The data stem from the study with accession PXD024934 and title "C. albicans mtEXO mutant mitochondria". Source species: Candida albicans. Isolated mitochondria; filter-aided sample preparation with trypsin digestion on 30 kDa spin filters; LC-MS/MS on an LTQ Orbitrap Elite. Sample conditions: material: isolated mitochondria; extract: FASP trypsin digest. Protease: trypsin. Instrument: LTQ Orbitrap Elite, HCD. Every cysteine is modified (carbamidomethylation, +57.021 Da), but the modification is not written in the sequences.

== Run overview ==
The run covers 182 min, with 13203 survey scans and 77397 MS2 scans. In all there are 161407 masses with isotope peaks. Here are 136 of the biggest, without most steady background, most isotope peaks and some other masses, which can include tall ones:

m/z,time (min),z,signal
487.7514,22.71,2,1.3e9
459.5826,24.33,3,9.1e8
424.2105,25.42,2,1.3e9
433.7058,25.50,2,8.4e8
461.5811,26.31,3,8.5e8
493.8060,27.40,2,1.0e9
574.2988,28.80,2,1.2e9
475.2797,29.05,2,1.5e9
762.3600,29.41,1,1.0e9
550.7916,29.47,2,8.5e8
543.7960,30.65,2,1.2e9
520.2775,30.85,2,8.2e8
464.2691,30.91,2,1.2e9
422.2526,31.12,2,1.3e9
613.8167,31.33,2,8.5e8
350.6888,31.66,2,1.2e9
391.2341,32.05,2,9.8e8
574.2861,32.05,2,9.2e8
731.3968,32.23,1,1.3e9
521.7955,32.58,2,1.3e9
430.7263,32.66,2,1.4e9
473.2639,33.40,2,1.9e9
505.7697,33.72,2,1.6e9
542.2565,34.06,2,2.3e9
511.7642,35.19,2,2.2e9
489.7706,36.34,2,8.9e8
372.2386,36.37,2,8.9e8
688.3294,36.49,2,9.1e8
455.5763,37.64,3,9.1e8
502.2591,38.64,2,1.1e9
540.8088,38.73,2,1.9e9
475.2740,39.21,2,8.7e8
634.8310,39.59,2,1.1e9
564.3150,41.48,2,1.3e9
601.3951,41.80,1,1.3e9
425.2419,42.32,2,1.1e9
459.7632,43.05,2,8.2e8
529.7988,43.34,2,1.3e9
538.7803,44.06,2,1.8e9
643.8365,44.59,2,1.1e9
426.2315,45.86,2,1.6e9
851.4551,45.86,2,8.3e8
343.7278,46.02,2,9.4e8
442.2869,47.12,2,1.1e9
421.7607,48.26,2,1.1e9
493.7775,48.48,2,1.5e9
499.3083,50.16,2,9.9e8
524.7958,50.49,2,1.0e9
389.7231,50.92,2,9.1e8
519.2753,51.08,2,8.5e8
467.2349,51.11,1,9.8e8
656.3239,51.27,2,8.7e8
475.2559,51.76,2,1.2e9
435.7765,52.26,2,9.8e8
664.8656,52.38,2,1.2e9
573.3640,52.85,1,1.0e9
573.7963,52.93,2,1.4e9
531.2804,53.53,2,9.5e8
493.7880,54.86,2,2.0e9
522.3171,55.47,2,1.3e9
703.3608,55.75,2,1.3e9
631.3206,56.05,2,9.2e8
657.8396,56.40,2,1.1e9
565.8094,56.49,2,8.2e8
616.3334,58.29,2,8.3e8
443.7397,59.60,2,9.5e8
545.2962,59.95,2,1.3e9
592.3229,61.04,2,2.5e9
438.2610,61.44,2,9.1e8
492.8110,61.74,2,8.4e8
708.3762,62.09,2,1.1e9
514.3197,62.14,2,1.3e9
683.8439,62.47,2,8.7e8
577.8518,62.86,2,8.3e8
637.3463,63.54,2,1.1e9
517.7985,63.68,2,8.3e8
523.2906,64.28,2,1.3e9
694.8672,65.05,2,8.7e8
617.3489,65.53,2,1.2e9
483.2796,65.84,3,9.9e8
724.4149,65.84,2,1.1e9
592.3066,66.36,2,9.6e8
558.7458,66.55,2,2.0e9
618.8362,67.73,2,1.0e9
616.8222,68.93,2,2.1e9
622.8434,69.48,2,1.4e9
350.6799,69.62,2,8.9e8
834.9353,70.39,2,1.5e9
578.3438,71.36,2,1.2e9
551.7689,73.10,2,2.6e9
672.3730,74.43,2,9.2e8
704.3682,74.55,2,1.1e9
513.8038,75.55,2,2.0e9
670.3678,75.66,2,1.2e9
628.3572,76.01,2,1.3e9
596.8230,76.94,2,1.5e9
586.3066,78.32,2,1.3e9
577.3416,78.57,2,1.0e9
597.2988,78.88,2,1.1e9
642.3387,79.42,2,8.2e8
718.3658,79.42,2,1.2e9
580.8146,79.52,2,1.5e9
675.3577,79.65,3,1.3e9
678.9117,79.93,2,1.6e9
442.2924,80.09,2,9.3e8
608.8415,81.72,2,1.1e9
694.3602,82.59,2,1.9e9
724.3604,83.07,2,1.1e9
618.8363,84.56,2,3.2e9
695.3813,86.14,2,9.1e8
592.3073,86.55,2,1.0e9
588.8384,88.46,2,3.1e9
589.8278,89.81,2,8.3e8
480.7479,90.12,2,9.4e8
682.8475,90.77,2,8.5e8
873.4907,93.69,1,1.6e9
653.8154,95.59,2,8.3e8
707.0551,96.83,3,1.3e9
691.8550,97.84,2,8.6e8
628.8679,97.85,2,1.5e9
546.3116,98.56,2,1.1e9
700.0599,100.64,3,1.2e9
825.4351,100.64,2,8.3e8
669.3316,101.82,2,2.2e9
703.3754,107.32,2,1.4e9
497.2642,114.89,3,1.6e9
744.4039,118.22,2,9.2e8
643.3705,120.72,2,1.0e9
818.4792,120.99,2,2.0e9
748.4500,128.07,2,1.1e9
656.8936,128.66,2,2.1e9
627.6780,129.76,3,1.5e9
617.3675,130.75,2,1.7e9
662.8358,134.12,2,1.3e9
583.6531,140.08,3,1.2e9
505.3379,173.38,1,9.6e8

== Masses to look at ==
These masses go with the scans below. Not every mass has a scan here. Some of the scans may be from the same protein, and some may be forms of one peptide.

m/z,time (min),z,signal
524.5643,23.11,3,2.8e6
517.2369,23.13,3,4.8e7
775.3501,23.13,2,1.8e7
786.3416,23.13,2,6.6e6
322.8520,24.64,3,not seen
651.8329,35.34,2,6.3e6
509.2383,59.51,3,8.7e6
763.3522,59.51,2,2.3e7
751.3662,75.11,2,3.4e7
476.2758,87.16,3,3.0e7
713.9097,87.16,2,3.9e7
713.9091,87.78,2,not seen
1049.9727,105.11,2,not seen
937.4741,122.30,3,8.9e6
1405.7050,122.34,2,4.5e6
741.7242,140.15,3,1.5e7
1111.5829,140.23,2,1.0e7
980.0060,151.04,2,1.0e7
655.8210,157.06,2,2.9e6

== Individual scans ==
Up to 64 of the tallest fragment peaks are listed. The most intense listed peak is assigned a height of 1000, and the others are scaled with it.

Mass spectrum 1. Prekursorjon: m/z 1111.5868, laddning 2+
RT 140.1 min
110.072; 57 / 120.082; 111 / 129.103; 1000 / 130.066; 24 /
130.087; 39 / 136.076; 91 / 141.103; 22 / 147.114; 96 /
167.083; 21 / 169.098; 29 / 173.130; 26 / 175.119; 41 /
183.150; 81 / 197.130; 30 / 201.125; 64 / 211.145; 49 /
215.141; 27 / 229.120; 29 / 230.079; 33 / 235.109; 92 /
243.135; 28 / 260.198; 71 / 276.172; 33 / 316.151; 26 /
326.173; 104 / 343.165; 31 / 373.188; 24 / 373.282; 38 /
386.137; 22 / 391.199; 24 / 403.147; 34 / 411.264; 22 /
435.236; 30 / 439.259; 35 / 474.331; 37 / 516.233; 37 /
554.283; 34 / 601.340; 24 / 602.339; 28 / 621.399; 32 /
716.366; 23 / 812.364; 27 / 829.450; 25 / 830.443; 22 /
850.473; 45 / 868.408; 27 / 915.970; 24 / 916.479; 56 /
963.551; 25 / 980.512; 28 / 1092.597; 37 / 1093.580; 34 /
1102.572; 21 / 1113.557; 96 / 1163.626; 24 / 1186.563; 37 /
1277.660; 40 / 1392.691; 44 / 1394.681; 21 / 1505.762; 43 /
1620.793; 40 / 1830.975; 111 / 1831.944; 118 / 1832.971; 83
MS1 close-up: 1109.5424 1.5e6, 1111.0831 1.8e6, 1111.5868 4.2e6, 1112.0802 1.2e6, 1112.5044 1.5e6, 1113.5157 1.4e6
ID: DFKPIDIDNAEINDFTILK selected as M+1
Chance of being right: 99%
Source protein: Septin CDC11 (CDC11, G1UB61)
Labelled peaks:
m/z 147.114: y1
m/z 260.198: y2
m/z 373.282: y3
m/z 474.331: y4
m/z 621.399: y5
m/z 850.473: y7
m/z 963.551: y8
m/z 1092.597: y9
m/z 1163.626: y10
m/z 1277.660: y11
m/z 1392.691: y12
m/z 1505.762: y13
m/z 1620.793: y14
m/z 1830.975: y16
m/z 915.970: y16 2+
m/z 391.199: b3
m/z 601.340: b5
m/z 716.366: b6
m/z 829.450: b7
m/z 129.103: y1-H2O
m/z 130.087: y1-NH3
m/z 373.188: b3-H2O
m/z 235.109: a2
m/z 1102.572: precursor-NH3 2+
m/z 326.173: internal PID
m/z 343.165: internal IDN
m/z 439.259: internal PIDI
m/z 554.283: internal PIDID
m/z 120.082: F immonium
m/z 602.339: b5 M+1
m/z 916.479: y16 2+ M+1

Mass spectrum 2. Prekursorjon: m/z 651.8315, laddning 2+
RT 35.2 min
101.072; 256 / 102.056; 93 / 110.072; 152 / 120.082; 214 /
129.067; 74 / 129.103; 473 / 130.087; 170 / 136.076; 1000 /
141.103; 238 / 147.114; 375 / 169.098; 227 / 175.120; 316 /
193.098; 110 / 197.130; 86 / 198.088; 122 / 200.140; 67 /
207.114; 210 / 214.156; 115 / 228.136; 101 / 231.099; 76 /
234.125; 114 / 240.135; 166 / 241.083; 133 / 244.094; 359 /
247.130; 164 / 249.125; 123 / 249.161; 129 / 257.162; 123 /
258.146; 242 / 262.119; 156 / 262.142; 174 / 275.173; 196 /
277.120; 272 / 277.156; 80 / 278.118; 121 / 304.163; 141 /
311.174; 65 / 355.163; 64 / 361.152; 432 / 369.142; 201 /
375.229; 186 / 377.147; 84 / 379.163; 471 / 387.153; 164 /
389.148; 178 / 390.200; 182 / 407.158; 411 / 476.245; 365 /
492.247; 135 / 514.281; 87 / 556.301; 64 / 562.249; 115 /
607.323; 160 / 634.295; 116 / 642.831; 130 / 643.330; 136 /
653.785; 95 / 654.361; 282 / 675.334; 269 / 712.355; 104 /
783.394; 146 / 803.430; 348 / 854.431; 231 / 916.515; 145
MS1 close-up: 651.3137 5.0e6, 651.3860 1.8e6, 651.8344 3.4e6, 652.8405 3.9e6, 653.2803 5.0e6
ID: EEQIKLEEER
Chance of being right: 99%
Source protein: Septin CDC11 (CDC11, G1UB61)
Labelled peaks:
m/z 175.120: y1
m/z 304.163: y2
m/z 562.249: y4
m/z 675.334: y5
m/z 803.430: y6
m/z 916.515: y7
m/z 387.153: b3
m/z 514.281: y8-NH3 2+
m/z 241.083: b2-H2O
m/z 369.142: b3-H2O
m/z 102.056: a1
m/z 231.099: a2
m/z 642.831: precursor-H2O 2+
m/z 101.072: Q immonium
m/z 643.330: precursor-H2O 2+ M+1

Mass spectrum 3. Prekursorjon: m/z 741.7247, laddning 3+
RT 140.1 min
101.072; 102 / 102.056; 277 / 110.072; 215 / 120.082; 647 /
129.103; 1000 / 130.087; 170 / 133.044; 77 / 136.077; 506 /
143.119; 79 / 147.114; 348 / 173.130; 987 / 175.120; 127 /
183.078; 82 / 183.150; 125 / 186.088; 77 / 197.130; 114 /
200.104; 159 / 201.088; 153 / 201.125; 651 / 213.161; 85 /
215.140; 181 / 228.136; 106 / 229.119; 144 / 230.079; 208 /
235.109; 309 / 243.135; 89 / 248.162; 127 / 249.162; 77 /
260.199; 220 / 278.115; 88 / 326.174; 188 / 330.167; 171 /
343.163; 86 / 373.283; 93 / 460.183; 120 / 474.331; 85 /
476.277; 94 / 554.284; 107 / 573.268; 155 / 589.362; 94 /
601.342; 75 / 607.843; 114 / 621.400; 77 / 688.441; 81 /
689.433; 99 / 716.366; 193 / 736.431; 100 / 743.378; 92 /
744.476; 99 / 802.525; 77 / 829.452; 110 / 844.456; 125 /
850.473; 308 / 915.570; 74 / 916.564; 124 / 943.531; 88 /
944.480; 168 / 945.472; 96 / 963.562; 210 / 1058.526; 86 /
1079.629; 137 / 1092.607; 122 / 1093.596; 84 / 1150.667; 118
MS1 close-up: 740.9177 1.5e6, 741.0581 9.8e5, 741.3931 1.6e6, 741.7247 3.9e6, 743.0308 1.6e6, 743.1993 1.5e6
ID: DFKPIDIDNAEINDFTILK selected as M+2
Chance of being right: 99%
Source protein: Septin CDC11 (CDC11, G1UB61)
Labelled peaks:
m/z 147.114: y1
m/z 260.199: y2
m/z 373.283: y3
m/z 474.331: y4
m/z 621.400: y5
m/z 736.431: y6
m/z 850.473: y7
m/z 963.562: y8
m/z 1092.607: y9
m/z 601.342: b5
m/z 716.366: b6
m/z 829.452: b7
m/z 944.480: b8
m/z 1058.526: b9
m/z 743.378: b13 2+
m/z 129.103: y1-H2O
m/z 130.087: y1-NH3
m/z 235.109: a2
m/z 326.174: internal PID
m/z 343.163: internal IDN
m/z 554.284: internal PIDID
m/z 102.056: E immonium
m/z 120.082: F immonium

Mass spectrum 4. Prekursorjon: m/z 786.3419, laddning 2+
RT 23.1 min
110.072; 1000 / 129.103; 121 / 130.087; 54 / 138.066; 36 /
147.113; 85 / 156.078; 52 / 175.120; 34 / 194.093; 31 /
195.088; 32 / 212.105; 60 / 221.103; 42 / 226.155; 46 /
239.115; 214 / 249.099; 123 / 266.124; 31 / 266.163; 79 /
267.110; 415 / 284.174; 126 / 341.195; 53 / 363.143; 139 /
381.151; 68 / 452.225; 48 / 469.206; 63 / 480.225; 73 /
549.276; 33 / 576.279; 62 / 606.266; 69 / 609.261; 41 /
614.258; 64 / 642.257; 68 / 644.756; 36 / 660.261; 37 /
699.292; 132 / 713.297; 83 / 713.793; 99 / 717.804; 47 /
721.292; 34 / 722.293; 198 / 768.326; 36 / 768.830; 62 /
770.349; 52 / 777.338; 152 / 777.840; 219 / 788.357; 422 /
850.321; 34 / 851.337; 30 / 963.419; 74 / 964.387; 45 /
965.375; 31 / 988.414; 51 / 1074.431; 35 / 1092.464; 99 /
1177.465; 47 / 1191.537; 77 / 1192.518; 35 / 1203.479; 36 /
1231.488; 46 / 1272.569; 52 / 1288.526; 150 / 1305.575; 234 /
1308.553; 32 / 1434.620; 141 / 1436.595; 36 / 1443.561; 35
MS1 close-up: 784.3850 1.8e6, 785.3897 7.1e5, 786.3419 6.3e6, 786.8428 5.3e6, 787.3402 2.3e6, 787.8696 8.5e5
ID: HENVELEDNEGHK + a sodium ion in place of a proton (+21.982 Da) (site open)
Chance of being right: 90%
Source protein: Septin CDC11 (CDC11, G1UB61)
Labelled peaks:
m/z 147.113: y1
m/z 284.174: y2
m/z 341.195: y3
m/z 850.321: y7
m/z 963.419: y8
m/z 1092.464: y9
m/z 1191.537: y10
m/z 1305.575: y11
m/z 1434.620: y12
m/z 717.804: y12 2+
m/z 267.110: b2
m/z 381.151: b3
m/z 480.225: b4
m/z 609.261: b5
m/z 988.414: b8
m/z 1231.488: b10
m/z 1288.526: b11
m/z 644.756: b11 2+
m/z 713.297: b12 2+
m/z 129.103: y1-H2O
m/z 130.087: y1-NH3
m/z 266.163: y2-H2O
m/z 452.225: y4-H2O
m/z 1074.431: y9-H2O
m/z 249.099: b2-H2O
m/z 363.143: b3-H2O
m/z 239.115: a2
m/z 777.338: precursor-H2O 2+
m/z 777.840: precursor-NH3 2+
m/z 195.088: internal GH
m/z 110.072: H immonium
m/z 713.793: b12 2+ M+1

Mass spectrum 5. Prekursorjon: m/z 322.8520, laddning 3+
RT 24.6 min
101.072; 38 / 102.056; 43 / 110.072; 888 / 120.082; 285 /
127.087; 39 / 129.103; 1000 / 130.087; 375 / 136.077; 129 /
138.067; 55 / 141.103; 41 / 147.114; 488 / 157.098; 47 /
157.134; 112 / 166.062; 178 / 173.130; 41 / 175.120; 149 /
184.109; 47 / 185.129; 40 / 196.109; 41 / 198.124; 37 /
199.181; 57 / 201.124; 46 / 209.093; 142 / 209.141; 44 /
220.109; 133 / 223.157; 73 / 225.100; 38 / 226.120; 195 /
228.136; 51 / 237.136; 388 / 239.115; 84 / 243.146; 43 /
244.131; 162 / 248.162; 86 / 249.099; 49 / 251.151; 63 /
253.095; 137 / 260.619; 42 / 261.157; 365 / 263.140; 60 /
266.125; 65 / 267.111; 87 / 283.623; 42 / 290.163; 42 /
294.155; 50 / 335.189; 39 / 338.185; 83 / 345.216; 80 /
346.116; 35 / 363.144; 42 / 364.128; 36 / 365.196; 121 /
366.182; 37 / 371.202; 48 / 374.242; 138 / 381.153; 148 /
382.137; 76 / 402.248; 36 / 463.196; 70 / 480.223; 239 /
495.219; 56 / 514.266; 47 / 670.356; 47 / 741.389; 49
ID: VHQDLINK
Chance of being right: 99%
Source protein: Septin CDC11 (CDC11, G1UB61)
Labelled peaks:
m/z 147.114: y1
m/z 261.157: y2
m/z 374.242: y3
m/z 237.136: b2
m/z 365.196: b3
m/z 480.223: b4
m/z 129.103: y1-H2O
m/z 130.087: y1-NH3
m/z 243.146: y2-H2O
m/z 244.131: y2-NH3
m/z 463.196: b4-NH3
m/z 209.141: a2
m/z 228.136: internal IN
m/z 266.125: internal HQ
m/z 381.153: internal HQD
m/z 101.072: Q immonium
m/z 110.072: H immonium

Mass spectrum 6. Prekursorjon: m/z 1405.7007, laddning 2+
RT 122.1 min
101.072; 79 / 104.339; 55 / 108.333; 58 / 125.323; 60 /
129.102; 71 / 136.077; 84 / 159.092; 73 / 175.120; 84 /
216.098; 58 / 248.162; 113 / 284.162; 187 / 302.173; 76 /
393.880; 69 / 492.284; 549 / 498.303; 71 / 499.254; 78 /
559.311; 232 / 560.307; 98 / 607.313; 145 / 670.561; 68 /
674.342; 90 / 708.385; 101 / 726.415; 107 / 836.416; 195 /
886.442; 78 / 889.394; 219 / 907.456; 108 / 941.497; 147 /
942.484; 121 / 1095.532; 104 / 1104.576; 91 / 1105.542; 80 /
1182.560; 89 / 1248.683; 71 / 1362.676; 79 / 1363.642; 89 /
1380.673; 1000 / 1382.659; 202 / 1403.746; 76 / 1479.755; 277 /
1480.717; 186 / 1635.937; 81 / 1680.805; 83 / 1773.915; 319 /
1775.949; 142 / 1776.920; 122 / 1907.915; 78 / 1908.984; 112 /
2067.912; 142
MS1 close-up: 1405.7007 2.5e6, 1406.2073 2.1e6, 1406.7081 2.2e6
ID: STLINTLCGGNSIVPTSSTATQDPFTK
Chance of being right: 90%
Source protein: Septin CDC11 (CDC11, G1UB61)
Labelled peaks:
m/z 248.162: y2
m/z 492.284: y4
m/z 607.313: y5
m/z 836.416: y7
m/z 907.456: y8
m/z 1095.532: y10
m/z 1182.560: y11
m/z 1380.673: y13
m/z 1479.755: y14
m/z 1907.915: y19
m/z 302.173: b3
m/z 129.102: y1-H2O
m/z 1362.676: y13-H2O
m/z 1363.642: y13-NH3
m/z 284.162: b3-H2O
m/z 726.415: b7-NH3
m/z 886.442: b8-NH3
m/z 942.484: b9-H2O
m/z 216.098: internal NT
m/z 101.072: Q immonium

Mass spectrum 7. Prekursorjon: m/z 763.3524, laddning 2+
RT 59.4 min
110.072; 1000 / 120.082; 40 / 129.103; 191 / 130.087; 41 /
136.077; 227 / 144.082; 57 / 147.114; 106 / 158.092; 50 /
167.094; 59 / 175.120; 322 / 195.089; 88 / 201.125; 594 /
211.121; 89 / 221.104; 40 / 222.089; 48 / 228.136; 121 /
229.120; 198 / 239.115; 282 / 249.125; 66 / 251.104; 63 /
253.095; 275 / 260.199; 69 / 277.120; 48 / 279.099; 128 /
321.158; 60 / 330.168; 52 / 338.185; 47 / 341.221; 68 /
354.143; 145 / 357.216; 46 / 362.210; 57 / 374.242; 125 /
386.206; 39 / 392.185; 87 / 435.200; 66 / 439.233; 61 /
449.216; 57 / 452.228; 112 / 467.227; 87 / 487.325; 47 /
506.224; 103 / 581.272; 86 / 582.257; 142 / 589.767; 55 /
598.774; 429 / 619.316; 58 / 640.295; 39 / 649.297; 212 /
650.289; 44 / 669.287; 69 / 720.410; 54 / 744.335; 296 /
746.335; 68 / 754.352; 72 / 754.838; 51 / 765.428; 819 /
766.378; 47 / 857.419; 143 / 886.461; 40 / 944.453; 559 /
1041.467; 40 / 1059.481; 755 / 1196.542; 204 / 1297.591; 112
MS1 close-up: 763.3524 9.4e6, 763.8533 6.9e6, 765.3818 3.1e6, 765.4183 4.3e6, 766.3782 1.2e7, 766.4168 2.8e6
ID: DITHDSIYENYR
Chance of being right: 99%
Source protein: Septin CDC11 (CDC11, G1UB61)
Labelled peaks:
m/z 175.120: y1
m/z 338.185: y2
m/z 452.228: y3
m/z 581.272: y4
m/z 744.335: y5
m/z 857.419: y6
m/z 944.453: y7
m/z 1059.481: y8
m/z 1196.542: y9
m/z 598.774: y9 2+
m/z 1297.591: y10
m/z 649.297: y10 2+
m/z 229.120: b2
m/z 330.168: b3
m/z 467.227: b4
m/z 582.257: b5
m/z 669.287: b6
m/z 158.092: y1-NH3
m/z 321.158: y2-NH3
m/z 435.200: y3-NH3
m/z 1041.467: y8-H2O
m/z 589.767: y9-H2O 2+
m/z 640.295: y10-H2O 2+
m/z 449.216: b4-H2O
m/z 201.125: a2
m/z 439.233: a4
m/z 754.352: precursor-H2O 2+
m/z 754.838: precursor-NH3 2+
m/z 211.121: internal TH-CO
m/z 221.104: internal TH-H2O
m/z 239.115: internal TH
m/z 253.095: internal HD
m/z 354.143: internal THD
m/z 110.072: H immonium
m/z 136.077: Y immonium

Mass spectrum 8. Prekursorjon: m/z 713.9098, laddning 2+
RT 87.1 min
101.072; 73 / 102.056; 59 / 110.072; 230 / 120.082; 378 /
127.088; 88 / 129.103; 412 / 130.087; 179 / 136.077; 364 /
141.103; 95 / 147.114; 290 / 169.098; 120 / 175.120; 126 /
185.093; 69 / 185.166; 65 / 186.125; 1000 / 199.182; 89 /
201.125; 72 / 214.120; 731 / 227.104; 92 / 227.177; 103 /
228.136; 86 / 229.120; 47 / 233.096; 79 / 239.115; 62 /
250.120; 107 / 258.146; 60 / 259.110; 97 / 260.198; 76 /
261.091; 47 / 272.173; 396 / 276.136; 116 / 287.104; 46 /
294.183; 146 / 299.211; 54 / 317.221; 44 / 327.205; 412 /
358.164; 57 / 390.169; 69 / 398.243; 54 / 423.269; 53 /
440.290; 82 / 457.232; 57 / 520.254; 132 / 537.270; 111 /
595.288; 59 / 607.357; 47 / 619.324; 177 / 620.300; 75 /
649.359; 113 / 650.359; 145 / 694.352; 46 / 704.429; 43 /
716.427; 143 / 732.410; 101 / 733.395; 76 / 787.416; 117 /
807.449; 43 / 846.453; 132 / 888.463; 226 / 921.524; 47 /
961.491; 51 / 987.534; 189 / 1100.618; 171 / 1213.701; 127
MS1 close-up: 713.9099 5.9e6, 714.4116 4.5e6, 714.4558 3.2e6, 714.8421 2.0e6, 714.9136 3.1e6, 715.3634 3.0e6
ID: NVLLVTHLNEFK
Chance of being right: 99%
Source protein: Septin CDC11 (CDC11, G1UB61)
Labelled peaks:
m/z 147.114: y1
m/z 294.183: y2
m/z 537.270: y4
m/z 650.359: y5
m/z 787.416: y6
m/z 888.463: y7
m/z 987.534: y8
m/z 1100.618: y9
m/z 1213.701: y10
m/z 607.357: y10 2+
m/z 214.120: b2
m/z 327.205: b3
m/z 440.290: b4
m/z 129.103: y1-H2O
m/z 130.087: y1-NH3
m/z 186.125: a2
m/z 299.211: a3
m/z 199.182: internal LL-CO
m/z 201.125: internal VT
m/z 227.177: internal LL
m/z 228.136: internal LN
m/z 239.115: internal TH
m/z 102.056: E immonium
m/z 110.072: H immonium
m/z 120.082: F immonium

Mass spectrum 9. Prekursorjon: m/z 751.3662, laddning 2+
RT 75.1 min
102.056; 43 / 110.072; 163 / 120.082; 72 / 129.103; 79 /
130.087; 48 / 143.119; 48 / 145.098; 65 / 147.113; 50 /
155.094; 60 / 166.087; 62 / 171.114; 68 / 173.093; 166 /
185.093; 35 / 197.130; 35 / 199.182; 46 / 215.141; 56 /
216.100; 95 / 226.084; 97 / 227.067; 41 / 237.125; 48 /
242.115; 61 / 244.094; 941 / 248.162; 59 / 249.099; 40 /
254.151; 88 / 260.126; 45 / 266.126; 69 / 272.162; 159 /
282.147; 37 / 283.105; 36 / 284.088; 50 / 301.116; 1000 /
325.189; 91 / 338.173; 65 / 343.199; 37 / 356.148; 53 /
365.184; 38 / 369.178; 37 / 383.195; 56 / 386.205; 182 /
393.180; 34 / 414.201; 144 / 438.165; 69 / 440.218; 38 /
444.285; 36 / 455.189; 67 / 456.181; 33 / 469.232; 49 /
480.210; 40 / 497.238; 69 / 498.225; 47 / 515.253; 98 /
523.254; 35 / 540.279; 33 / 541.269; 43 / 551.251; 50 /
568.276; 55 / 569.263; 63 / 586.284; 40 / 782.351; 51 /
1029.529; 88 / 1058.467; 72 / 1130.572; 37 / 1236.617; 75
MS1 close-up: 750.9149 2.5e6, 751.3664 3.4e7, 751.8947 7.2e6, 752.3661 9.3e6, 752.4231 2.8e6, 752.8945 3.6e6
ID: HQFDEVLLEESR
Chance of being right: 60%
Not ruled out: something unlisted, probability 40%
Source protein: Septin CDC11 (CDC11, G1UB61), if the peptide is right
Labelled peaks:
m/z 1236.617: y10
m/z 266.126: b2
m/z 249.099: b2-NH3
m/z 102.056: E immonium
m/z 110.072: H immonium
m/z 120.082: F immonium

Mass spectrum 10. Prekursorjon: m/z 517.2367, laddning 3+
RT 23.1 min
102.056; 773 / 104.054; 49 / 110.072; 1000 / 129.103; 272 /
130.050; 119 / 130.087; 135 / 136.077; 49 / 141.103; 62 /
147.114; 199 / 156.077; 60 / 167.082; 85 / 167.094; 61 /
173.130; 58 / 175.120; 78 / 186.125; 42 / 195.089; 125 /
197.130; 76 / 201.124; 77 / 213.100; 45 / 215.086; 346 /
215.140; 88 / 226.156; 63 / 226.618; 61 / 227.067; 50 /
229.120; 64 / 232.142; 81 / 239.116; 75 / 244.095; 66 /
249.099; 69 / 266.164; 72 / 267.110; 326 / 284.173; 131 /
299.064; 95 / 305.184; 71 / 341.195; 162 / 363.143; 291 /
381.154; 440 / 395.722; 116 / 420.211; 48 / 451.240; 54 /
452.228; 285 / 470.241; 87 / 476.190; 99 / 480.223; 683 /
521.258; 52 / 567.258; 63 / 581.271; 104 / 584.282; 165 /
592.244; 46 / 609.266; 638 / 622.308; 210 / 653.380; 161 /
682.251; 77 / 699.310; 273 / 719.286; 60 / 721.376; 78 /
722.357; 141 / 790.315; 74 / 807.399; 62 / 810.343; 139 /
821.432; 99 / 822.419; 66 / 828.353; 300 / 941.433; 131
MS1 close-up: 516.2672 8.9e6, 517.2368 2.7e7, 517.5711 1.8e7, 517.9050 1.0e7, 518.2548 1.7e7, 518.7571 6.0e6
Relative to scan 4, this peptide measures about 21.98 Da lighter. Recurring here: scan 4's b2, b3, b4, b5, y1, y2 and y3. Moved by the same mass: that scan's y7 to 828.353, y8 to 941.433.
ID: HENVELEDNEGHK
Chance of being right: 99%
Source protein: Septin CDC11 (CDC11, G1UB61)
Labelled peaks:
m/z 147.114: y1
m/z 284.173: y2
m/z 341.195: y3
m/z 470.241: y4
m/z 584.282: y5
m/z 699.310: y6
m/z 828.353: y7
m/z 941.433: y8
m/z 267.110: b2
m/z 381.154: b3
m/z 480.223: b4
m/z 609.266: b5
m/z 722.357: b6
m/z 129.103: y1-H2O
m/z 130.087: y1-NH3
m/z 266.164: y2-H2O
m/z 452.228: y4-H2O
m/z 226.618: y4-H2O 2+
m/z 567.258: y5-NH3
m/z 810.343: y7-H2O
m/z 249.099: b2-H2O
m/z 363.143: b3-H2O
m/z 592.244: b5-NH3
m/z 239.116: a2
m/z 581.271: a5
m/z 167.094: internal GH-CO
m/z 195.089: internal GH
m/z 201.124: internal VE-CO
m/z 229.120: internal VE
m/z 244.095: internal EN
m/z 102.056: E immonium
m/z 110.072: H immonium
Looks chimeric with: APKPNDTTVTTDSAK, 3+, precursor 515.93. Ions: y3 305.184, y4 420.211, y5 521.258, y6 622.308, y7 721.376

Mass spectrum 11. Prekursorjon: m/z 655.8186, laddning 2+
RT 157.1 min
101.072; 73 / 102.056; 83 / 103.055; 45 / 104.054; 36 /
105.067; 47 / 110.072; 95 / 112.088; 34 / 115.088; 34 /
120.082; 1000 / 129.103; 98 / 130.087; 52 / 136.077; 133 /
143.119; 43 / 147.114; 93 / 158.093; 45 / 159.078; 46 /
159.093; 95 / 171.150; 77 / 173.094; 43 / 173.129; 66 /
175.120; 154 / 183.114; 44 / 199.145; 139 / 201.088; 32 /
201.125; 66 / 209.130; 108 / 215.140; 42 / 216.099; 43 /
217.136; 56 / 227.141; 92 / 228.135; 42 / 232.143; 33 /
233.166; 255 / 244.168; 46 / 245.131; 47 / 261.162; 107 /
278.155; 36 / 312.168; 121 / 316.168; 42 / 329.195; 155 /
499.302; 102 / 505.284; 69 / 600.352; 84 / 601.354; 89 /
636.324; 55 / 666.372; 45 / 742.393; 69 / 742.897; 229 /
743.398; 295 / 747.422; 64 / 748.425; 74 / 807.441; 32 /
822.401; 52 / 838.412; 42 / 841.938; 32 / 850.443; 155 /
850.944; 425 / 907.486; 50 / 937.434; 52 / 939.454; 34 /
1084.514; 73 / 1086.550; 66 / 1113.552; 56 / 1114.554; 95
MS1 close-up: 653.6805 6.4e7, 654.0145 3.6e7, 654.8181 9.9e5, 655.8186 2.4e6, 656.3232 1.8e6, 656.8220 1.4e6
ID: none found

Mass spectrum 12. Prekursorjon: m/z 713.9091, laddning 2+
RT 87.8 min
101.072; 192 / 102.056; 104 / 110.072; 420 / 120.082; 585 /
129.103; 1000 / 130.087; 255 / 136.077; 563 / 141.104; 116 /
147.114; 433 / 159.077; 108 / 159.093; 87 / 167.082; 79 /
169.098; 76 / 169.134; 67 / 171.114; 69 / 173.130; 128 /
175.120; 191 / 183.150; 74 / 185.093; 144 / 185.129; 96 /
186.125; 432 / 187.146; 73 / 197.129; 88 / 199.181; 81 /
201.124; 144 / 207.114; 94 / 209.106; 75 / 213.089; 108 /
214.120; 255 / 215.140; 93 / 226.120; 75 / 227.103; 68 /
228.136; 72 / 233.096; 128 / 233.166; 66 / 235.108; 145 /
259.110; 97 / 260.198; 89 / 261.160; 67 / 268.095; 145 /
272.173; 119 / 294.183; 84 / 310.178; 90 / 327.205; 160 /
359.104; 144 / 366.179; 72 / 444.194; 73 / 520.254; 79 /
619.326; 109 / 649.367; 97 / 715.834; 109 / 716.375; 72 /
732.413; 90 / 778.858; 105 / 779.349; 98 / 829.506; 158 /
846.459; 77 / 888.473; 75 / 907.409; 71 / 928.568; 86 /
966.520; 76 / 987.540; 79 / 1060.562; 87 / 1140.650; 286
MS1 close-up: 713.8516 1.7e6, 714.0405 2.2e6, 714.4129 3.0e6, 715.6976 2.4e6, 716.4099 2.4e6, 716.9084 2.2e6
Same precursor as scan 8. The peaks in common include scan 8's b2, b3, y1, y2 and y8.
ID: NVLLVTHLNEFK
Chance of being right: 99%
Source protein: Septin CDC11 (CDC11, G1UB61)
Labelled peaks:
m/z 147.114: y1
m/z 294.183: y2
m/z 987.540: y8
m/z 214.120: b2
m/z 327.205: b3
m/z 129.103: y1-H2O
m/z 130.087: y1-NH3
m/z 310.178: b3-NH3
m/z 186.125: a2
m/z 102.056: E immonium
m/z 110.072: H immonium
m/z 120.082: F immonium

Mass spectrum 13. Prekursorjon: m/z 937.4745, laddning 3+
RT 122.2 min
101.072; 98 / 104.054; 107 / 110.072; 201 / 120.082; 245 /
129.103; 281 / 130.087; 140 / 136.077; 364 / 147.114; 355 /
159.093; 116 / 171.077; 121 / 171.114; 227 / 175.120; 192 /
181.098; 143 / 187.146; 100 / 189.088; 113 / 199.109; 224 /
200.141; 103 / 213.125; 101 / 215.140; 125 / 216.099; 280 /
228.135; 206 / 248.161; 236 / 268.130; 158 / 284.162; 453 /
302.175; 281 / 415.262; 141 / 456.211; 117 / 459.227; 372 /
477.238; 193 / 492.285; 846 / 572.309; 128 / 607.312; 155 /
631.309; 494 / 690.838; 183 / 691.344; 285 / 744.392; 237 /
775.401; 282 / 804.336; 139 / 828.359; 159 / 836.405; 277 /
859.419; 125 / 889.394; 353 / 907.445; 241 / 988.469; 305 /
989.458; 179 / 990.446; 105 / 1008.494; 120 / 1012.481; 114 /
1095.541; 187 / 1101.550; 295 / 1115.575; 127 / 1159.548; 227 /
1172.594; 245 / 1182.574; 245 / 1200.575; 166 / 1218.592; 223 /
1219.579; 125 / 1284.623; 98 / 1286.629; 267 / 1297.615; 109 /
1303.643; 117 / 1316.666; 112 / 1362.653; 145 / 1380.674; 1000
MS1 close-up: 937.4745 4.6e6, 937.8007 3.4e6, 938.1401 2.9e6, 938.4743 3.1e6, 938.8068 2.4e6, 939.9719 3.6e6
The same neutral mass as scan 6, at another charge and at about the same time. Recurring here: scan 6's y2, y4, y5, y7, y8, y10, y11 and y13.
ID: STLINTLCGGNSIVPTSSTATQDPFTK
Chance of being right: 99%
Source protein: Septin CDC11 (CDC11, G1UB61)
Labelled peaks:
m/z 147.114: y1
m/z 248.161: y2
m/z 492.285: y4
m/z 607.312: y5
m/z 836.405: y7
m/z 907.445: y8
m/z 1008.494: y9
m/z 1095.541: y10
m/z 1182.574: y11
m/z 1380.674: y13
m/z 690.838: y13 2+
m/z 189.088: b2
m/z 302.175: b3
m/z 415.262: b4
m/z 1218.592: b12
m/z 129.103: y1-H2O
m/z 130.087: y1-NH3
m/z 1362.653: y13-H2O
m/z 171.077: b2-H2O
m/z 284.162: b3-H2O
m/z 1200.575: b12-H2O
m/z 171.114: internal PT-CO
m/z 181.098: internal PT-H2O
m/z 187.146: internal TL-CO
m/z 199.109: internal PT
m/z 200.141: internal IN-CO
m/z 215.140: internal TL
m/z 216.099: internal NT
m/z 228.135: internal IN
m/z 101.072: Q immonium
m/z 120.082: F immonium
m/z 691.344: y13 2+ M+1

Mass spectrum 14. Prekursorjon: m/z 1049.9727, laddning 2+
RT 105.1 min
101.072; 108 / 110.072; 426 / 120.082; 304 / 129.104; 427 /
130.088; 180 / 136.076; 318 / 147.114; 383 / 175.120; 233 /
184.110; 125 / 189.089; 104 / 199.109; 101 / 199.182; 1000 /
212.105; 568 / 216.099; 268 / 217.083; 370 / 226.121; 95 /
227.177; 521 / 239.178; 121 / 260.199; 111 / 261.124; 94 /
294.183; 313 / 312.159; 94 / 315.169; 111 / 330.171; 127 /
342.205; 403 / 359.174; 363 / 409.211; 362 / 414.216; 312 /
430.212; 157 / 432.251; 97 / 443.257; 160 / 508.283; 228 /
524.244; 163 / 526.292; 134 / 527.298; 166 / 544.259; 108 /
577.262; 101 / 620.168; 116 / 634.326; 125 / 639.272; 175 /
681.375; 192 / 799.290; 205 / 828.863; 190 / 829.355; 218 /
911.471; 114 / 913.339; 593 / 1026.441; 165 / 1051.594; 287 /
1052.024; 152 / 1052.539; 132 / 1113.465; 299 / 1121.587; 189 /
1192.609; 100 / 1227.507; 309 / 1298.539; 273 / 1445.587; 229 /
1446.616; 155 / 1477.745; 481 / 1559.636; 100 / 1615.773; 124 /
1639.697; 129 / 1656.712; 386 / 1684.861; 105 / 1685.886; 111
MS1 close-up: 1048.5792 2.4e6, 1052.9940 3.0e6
ID: IIDTPNFANSINCDDDFK
Chance of being right: 99%
Source protein: Septin CDC11 (CDC11, G1UB61)
Labelled peaks:
m/z 147.114: y1
m/z 294.183: y2
m/z 409.211: y3
m/z 524.244: y4
m/z 639.272: y5
m/z 799.290: y6
m/z 913.339: y7
m/z 1026.441: y8
m/z 1113.465: y9
m/z 1227.507: y10
m/z 1298.539: y11
m/z 1445.587: y12
m/z 1559.636: y13
m/z 1656.712: y14
m/z 828.863: y14 2+
m/z 227.177: b2
m/z 342.205: b3
m/z 443.257: b4
m/z 129.104: y1-H2O
m/z 130.088: y1-NH3
m/z 1639.697: y14-NH3
m/z 199.182: a2
m/z 184.110: internal PN-CO
m/z 189.089: internal DT-CO
m/z 199.109: internal TP
m/z 212.105: internal PN
m/z 217.083: internal DT
m/z 312.159: internal IDT-H2O
m/z 315.169: internal NSI
m/z 330.171: internal IDT
m/z 359.174: internal PNF
m/z 430.212: internal PNFA
m/z 544.259: internal PNFAN
m/z 120.082: F immonium

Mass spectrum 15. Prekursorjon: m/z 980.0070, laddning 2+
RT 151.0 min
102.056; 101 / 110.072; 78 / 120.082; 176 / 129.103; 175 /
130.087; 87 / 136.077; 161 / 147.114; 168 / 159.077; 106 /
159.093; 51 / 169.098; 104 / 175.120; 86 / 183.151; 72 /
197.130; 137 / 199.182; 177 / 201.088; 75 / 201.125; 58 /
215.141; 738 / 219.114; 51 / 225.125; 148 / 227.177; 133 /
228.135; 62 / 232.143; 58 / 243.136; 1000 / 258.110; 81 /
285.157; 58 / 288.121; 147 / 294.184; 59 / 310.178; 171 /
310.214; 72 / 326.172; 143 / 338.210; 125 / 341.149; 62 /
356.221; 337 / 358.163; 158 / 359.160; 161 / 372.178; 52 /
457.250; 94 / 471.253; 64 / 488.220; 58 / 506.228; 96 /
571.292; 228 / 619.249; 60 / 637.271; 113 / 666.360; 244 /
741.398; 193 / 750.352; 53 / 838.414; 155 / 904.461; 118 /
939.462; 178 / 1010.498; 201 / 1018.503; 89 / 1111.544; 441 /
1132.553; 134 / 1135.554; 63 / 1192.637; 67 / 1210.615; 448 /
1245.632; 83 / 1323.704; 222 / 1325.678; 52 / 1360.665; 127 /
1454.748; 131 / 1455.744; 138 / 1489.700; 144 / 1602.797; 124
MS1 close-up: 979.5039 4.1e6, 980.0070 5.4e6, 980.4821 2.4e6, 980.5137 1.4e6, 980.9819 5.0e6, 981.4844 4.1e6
ID: ELILEDLNNYGINFYK selected as M+1
Chance of being right: 99%
Source protein: Septin CDC11 (CDC11, G1UB61)
Labelled peaks:
m/z 147.114: y1
m/z 310.178: y2
m/z 457.250: y3
m/z 571.292: y4
m/z 741.398: y6
m/z 904.461: y7
m/z 1018.503: y8
m/z 1132.553: y9
m/z 1245.632: y10
m/z 1360.665: y11
m/z 1489.700: y12
m/z 1602.797: y13
m/z 243.136: b2
m/z 356.221: b3
m/z 129.103: y1-H2O
m/z 130.087: y1-NH3
m/z 225.125: b2-H2O
m/z 338.210: b3-H2O
m/z 102.056: a1
m/z 215.141: a2
m/z 199.182: internal LI-CO
m/z 227.177: internal LI
m/z 228.135: internal LN
m/z 285.157: internal GIN
m/z 358.163: internal LED
m/z 120.082: F immonium
m/z 136.077: Y immonium

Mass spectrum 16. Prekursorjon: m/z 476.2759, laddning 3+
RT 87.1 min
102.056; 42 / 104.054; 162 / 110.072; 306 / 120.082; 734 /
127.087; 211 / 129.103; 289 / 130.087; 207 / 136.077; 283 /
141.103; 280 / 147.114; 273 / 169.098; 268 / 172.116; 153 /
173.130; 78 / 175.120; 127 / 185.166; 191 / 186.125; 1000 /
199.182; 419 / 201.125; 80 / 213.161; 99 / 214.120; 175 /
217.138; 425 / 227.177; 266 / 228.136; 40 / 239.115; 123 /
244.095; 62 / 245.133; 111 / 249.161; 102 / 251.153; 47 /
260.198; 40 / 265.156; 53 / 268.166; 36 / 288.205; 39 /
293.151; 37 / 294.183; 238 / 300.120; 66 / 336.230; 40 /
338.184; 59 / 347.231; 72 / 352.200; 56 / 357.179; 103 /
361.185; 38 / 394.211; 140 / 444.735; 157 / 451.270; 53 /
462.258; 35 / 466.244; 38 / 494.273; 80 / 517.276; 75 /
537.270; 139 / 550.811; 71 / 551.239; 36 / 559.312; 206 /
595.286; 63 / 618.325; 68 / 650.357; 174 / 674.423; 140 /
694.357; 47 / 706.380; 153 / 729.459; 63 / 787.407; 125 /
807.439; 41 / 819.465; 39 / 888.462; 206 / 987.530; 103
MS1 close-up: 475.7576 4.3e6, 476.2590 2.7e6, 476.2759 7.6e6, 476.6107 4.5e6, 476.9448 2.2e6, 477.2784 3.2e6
The same neutral mass as scan 8, in a different charge state and at about the same time. Shared peaks include that scan's b2, y1, y2, y4, y5, y6, y7 and y8.
ID: NVLLVTHLNEFK
Chance of being right: 99%
Source protein: Septin CDC11 (CDC11, G1UB61)
Labelled peaks:
m/z 147.114: y1
m/z 294.183: y2
m/z 537.270: y4
m/z 650.357: y5
m/z 787.407: y6
m/z 394.211: y6 2+
m/z 888.462: y7
m/z 444.735: y7 2+
m/z 987.530: y8
m/z 494.273: y8 2+
m/z 550.811: y9 2+
m/z 214.120: b2
m/z 129.103: y1-H2O
m/z 130.087: y1-NH3
m/z 186.125: a2
m/z 173.130: internal VT-CO
m/z 185.166: internal VL-CO
m/z 199.182: internal LL-CO
m/z 201.125: internal VT
m/z 213.161: internal VL
m/z 227.177: internal LL
m/z 228.136: internal LN
m/z 239.115: internal TH
m/z 244.095: internal NE
m/z 251.153: internal HL
m/z 338.184: internal VTH
m/z 352.200: internal THL
m/z 357.179: internal LNE
m/z 451.270: internal LVTH
m/z 466.244: internal THLN
m/z 102.056: E immonium
m/z 110.072: H immonium
m/z 120.082: F immonium
Looks chimeric with: MLFPDSLK, 2+, precursor 475.76. Ions: b2 245.133, y2 260.198, y3 347.231, y4 462.258, y5 559.312, y6 706.380, y7 819.465

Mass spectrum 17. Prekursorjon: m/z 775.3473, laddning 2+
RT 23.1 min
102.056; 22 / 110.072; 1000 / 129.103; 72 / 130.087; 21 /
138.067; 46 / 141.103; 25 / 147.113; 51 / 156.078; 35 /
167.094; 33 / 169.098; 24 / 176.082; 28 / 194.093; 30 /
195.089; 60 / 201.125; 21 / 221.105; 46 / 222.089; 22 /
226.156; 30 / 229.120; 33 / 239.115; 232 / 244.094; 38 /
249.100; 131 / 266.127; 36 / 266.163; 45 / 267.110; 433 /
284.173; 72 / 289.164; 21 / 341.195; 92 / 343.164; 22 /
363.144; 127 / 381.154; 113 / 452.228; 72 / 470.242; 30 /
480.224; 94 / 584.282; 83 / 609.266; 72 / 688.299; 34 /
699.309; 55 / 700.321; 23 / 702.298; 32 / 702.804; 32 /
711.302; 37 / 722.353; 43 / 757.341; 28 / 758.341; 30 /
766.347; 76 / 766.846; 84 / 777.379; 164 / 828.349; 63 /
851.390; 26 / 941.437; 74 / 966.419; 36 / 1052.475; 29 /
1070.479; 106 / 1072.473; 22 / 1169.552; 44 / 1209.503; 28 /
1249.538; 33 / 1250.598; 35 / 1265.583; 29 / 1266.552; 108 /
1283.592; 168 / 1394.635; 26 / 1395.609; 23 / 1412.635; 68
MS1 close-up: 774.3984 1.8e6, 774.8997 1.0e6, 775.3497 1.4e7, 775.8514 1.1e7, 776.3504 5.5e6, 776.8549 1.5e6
The same neutral mass as scan 10, in a different charge state and at about the same time. Shared peaks include scan 10's y1, y2, y3, y4, y5, y6, y7 and y8.
ID: HENVELEDNEGHK
Chance of being right: 90%
Source protein: Septin CDC11 (CDC11, G1UB61)
Labelled peaks:
m/z 147.113: y1
m/z 284.173: y2
m/z 341.195: y3
m/z 470.242: y4
m/z 584.282: y5
m/z 699.309: y6
m/z 828.349: y7
m/z 941.437: y8
m/z 1070.479: y9
m/z 1169.552: y10
m/z 1283.592: y11
m/z 1412.635: y12
m/z 267.110: b2
m/z 381.154: b3
m/z 480.224: b4
m/z 609.266: b5
m/z 722.353: b6
m/z 851.390: b7
m/z 966.419: b8
m/z 1209.503: b10
m/z 702.298: b12 2+
m/z 129.103: y1-H2O
m/z 130.087: y1-NH3
m/z 266.163: y2-H2O
m/z 452.228: y4-H2O
m/z 1052.475: y9-H2O
m/z 1265.583: y11-H2O
m/z 1394.635: y12-H2O
m/z 1395.609: y12-NH3
m/z 249.100: b2-H2O
m/z 363.144: b3-H2O
m/z 239.115: a2
m/z 766.347: precursor-H2O 2+
m/z 167.094: internal GH-CO
m/z 195.089: internal GH
m/z 201.125: internal VE-CO
m/z 229.120: internal VE
m/z 244.094: internal EN
m/z 343.164: internal ENV
m/z 102.056: E immonium
m/z 110.072: H immonium
m/z 702.804: b12 2+ M+1
m/z 766.846: precursor-H2O 2+ M+1

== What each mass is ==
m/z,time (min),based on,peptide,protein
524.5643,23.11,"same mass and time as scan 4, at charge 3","HENVELEDNEGHK plus a sodium ion in place of a proton (+21.982 Da), site not determined",CDC11
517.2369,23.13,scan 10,HENVELEDNEGHK,CDC11
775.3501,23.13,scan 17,HENVELEDNEGHK,CDC11
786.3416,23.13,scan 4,"HENVELEDNEGHK plus a sodium ion in place of a proton (+21.982 Da), site not determined",CDC11
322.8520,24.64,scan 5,VHQDLINK,CDC11
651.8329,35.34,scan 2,EEQIKLEEER,CDC11
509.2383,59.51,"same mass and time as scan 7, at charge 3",DITHDSIYENYR,CDC11
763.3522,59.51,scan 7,DITHDSIYENYR,CDC11
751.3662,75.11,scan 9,HQFDEVLLEESR (uncertain),"CDC11, if the peptide is right"
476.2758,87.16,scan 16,NVLLVTHLNEFK,CDC11
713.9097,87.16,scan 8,NVLLVTHLNEFK,CDC11
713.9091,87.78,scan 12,NVLLVTHLNEFK,CDC11
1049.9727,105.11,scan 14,IIDTPNFANSINCDDDFK,CDC11
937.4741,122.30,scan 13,STLINTLCGGNSIVPTSSTATQDPFTK,CDC11
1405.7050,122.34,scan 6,STLINTLCGGNSIVPTSSTATQDPFTK,CDC11
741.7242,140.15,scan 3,DFKPIDIDNAEINDFTILK selected as M+2,CDC11
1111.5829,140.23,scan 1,DFKPIDIDNAEINDFTILK selected as M+1,CDC11
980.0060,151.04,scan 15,ELILEDLNNYGINFYK selected as M+1,CDC11
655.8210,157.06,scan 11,not assigned,-

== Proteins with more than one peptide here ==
- Scans 1, 2, 3, 4, 5, 6, 7, 8, 10, 12, 13, 14, 15, 16 and 17: 9 peptides of Septin CDC11 (CDC11, G1UB61). These scans cover residues 38-64, 70-82, 87-104, 186-201, 259-301, 331-340 and 348-355 of its 402 residues. Scan 9 may belong here too.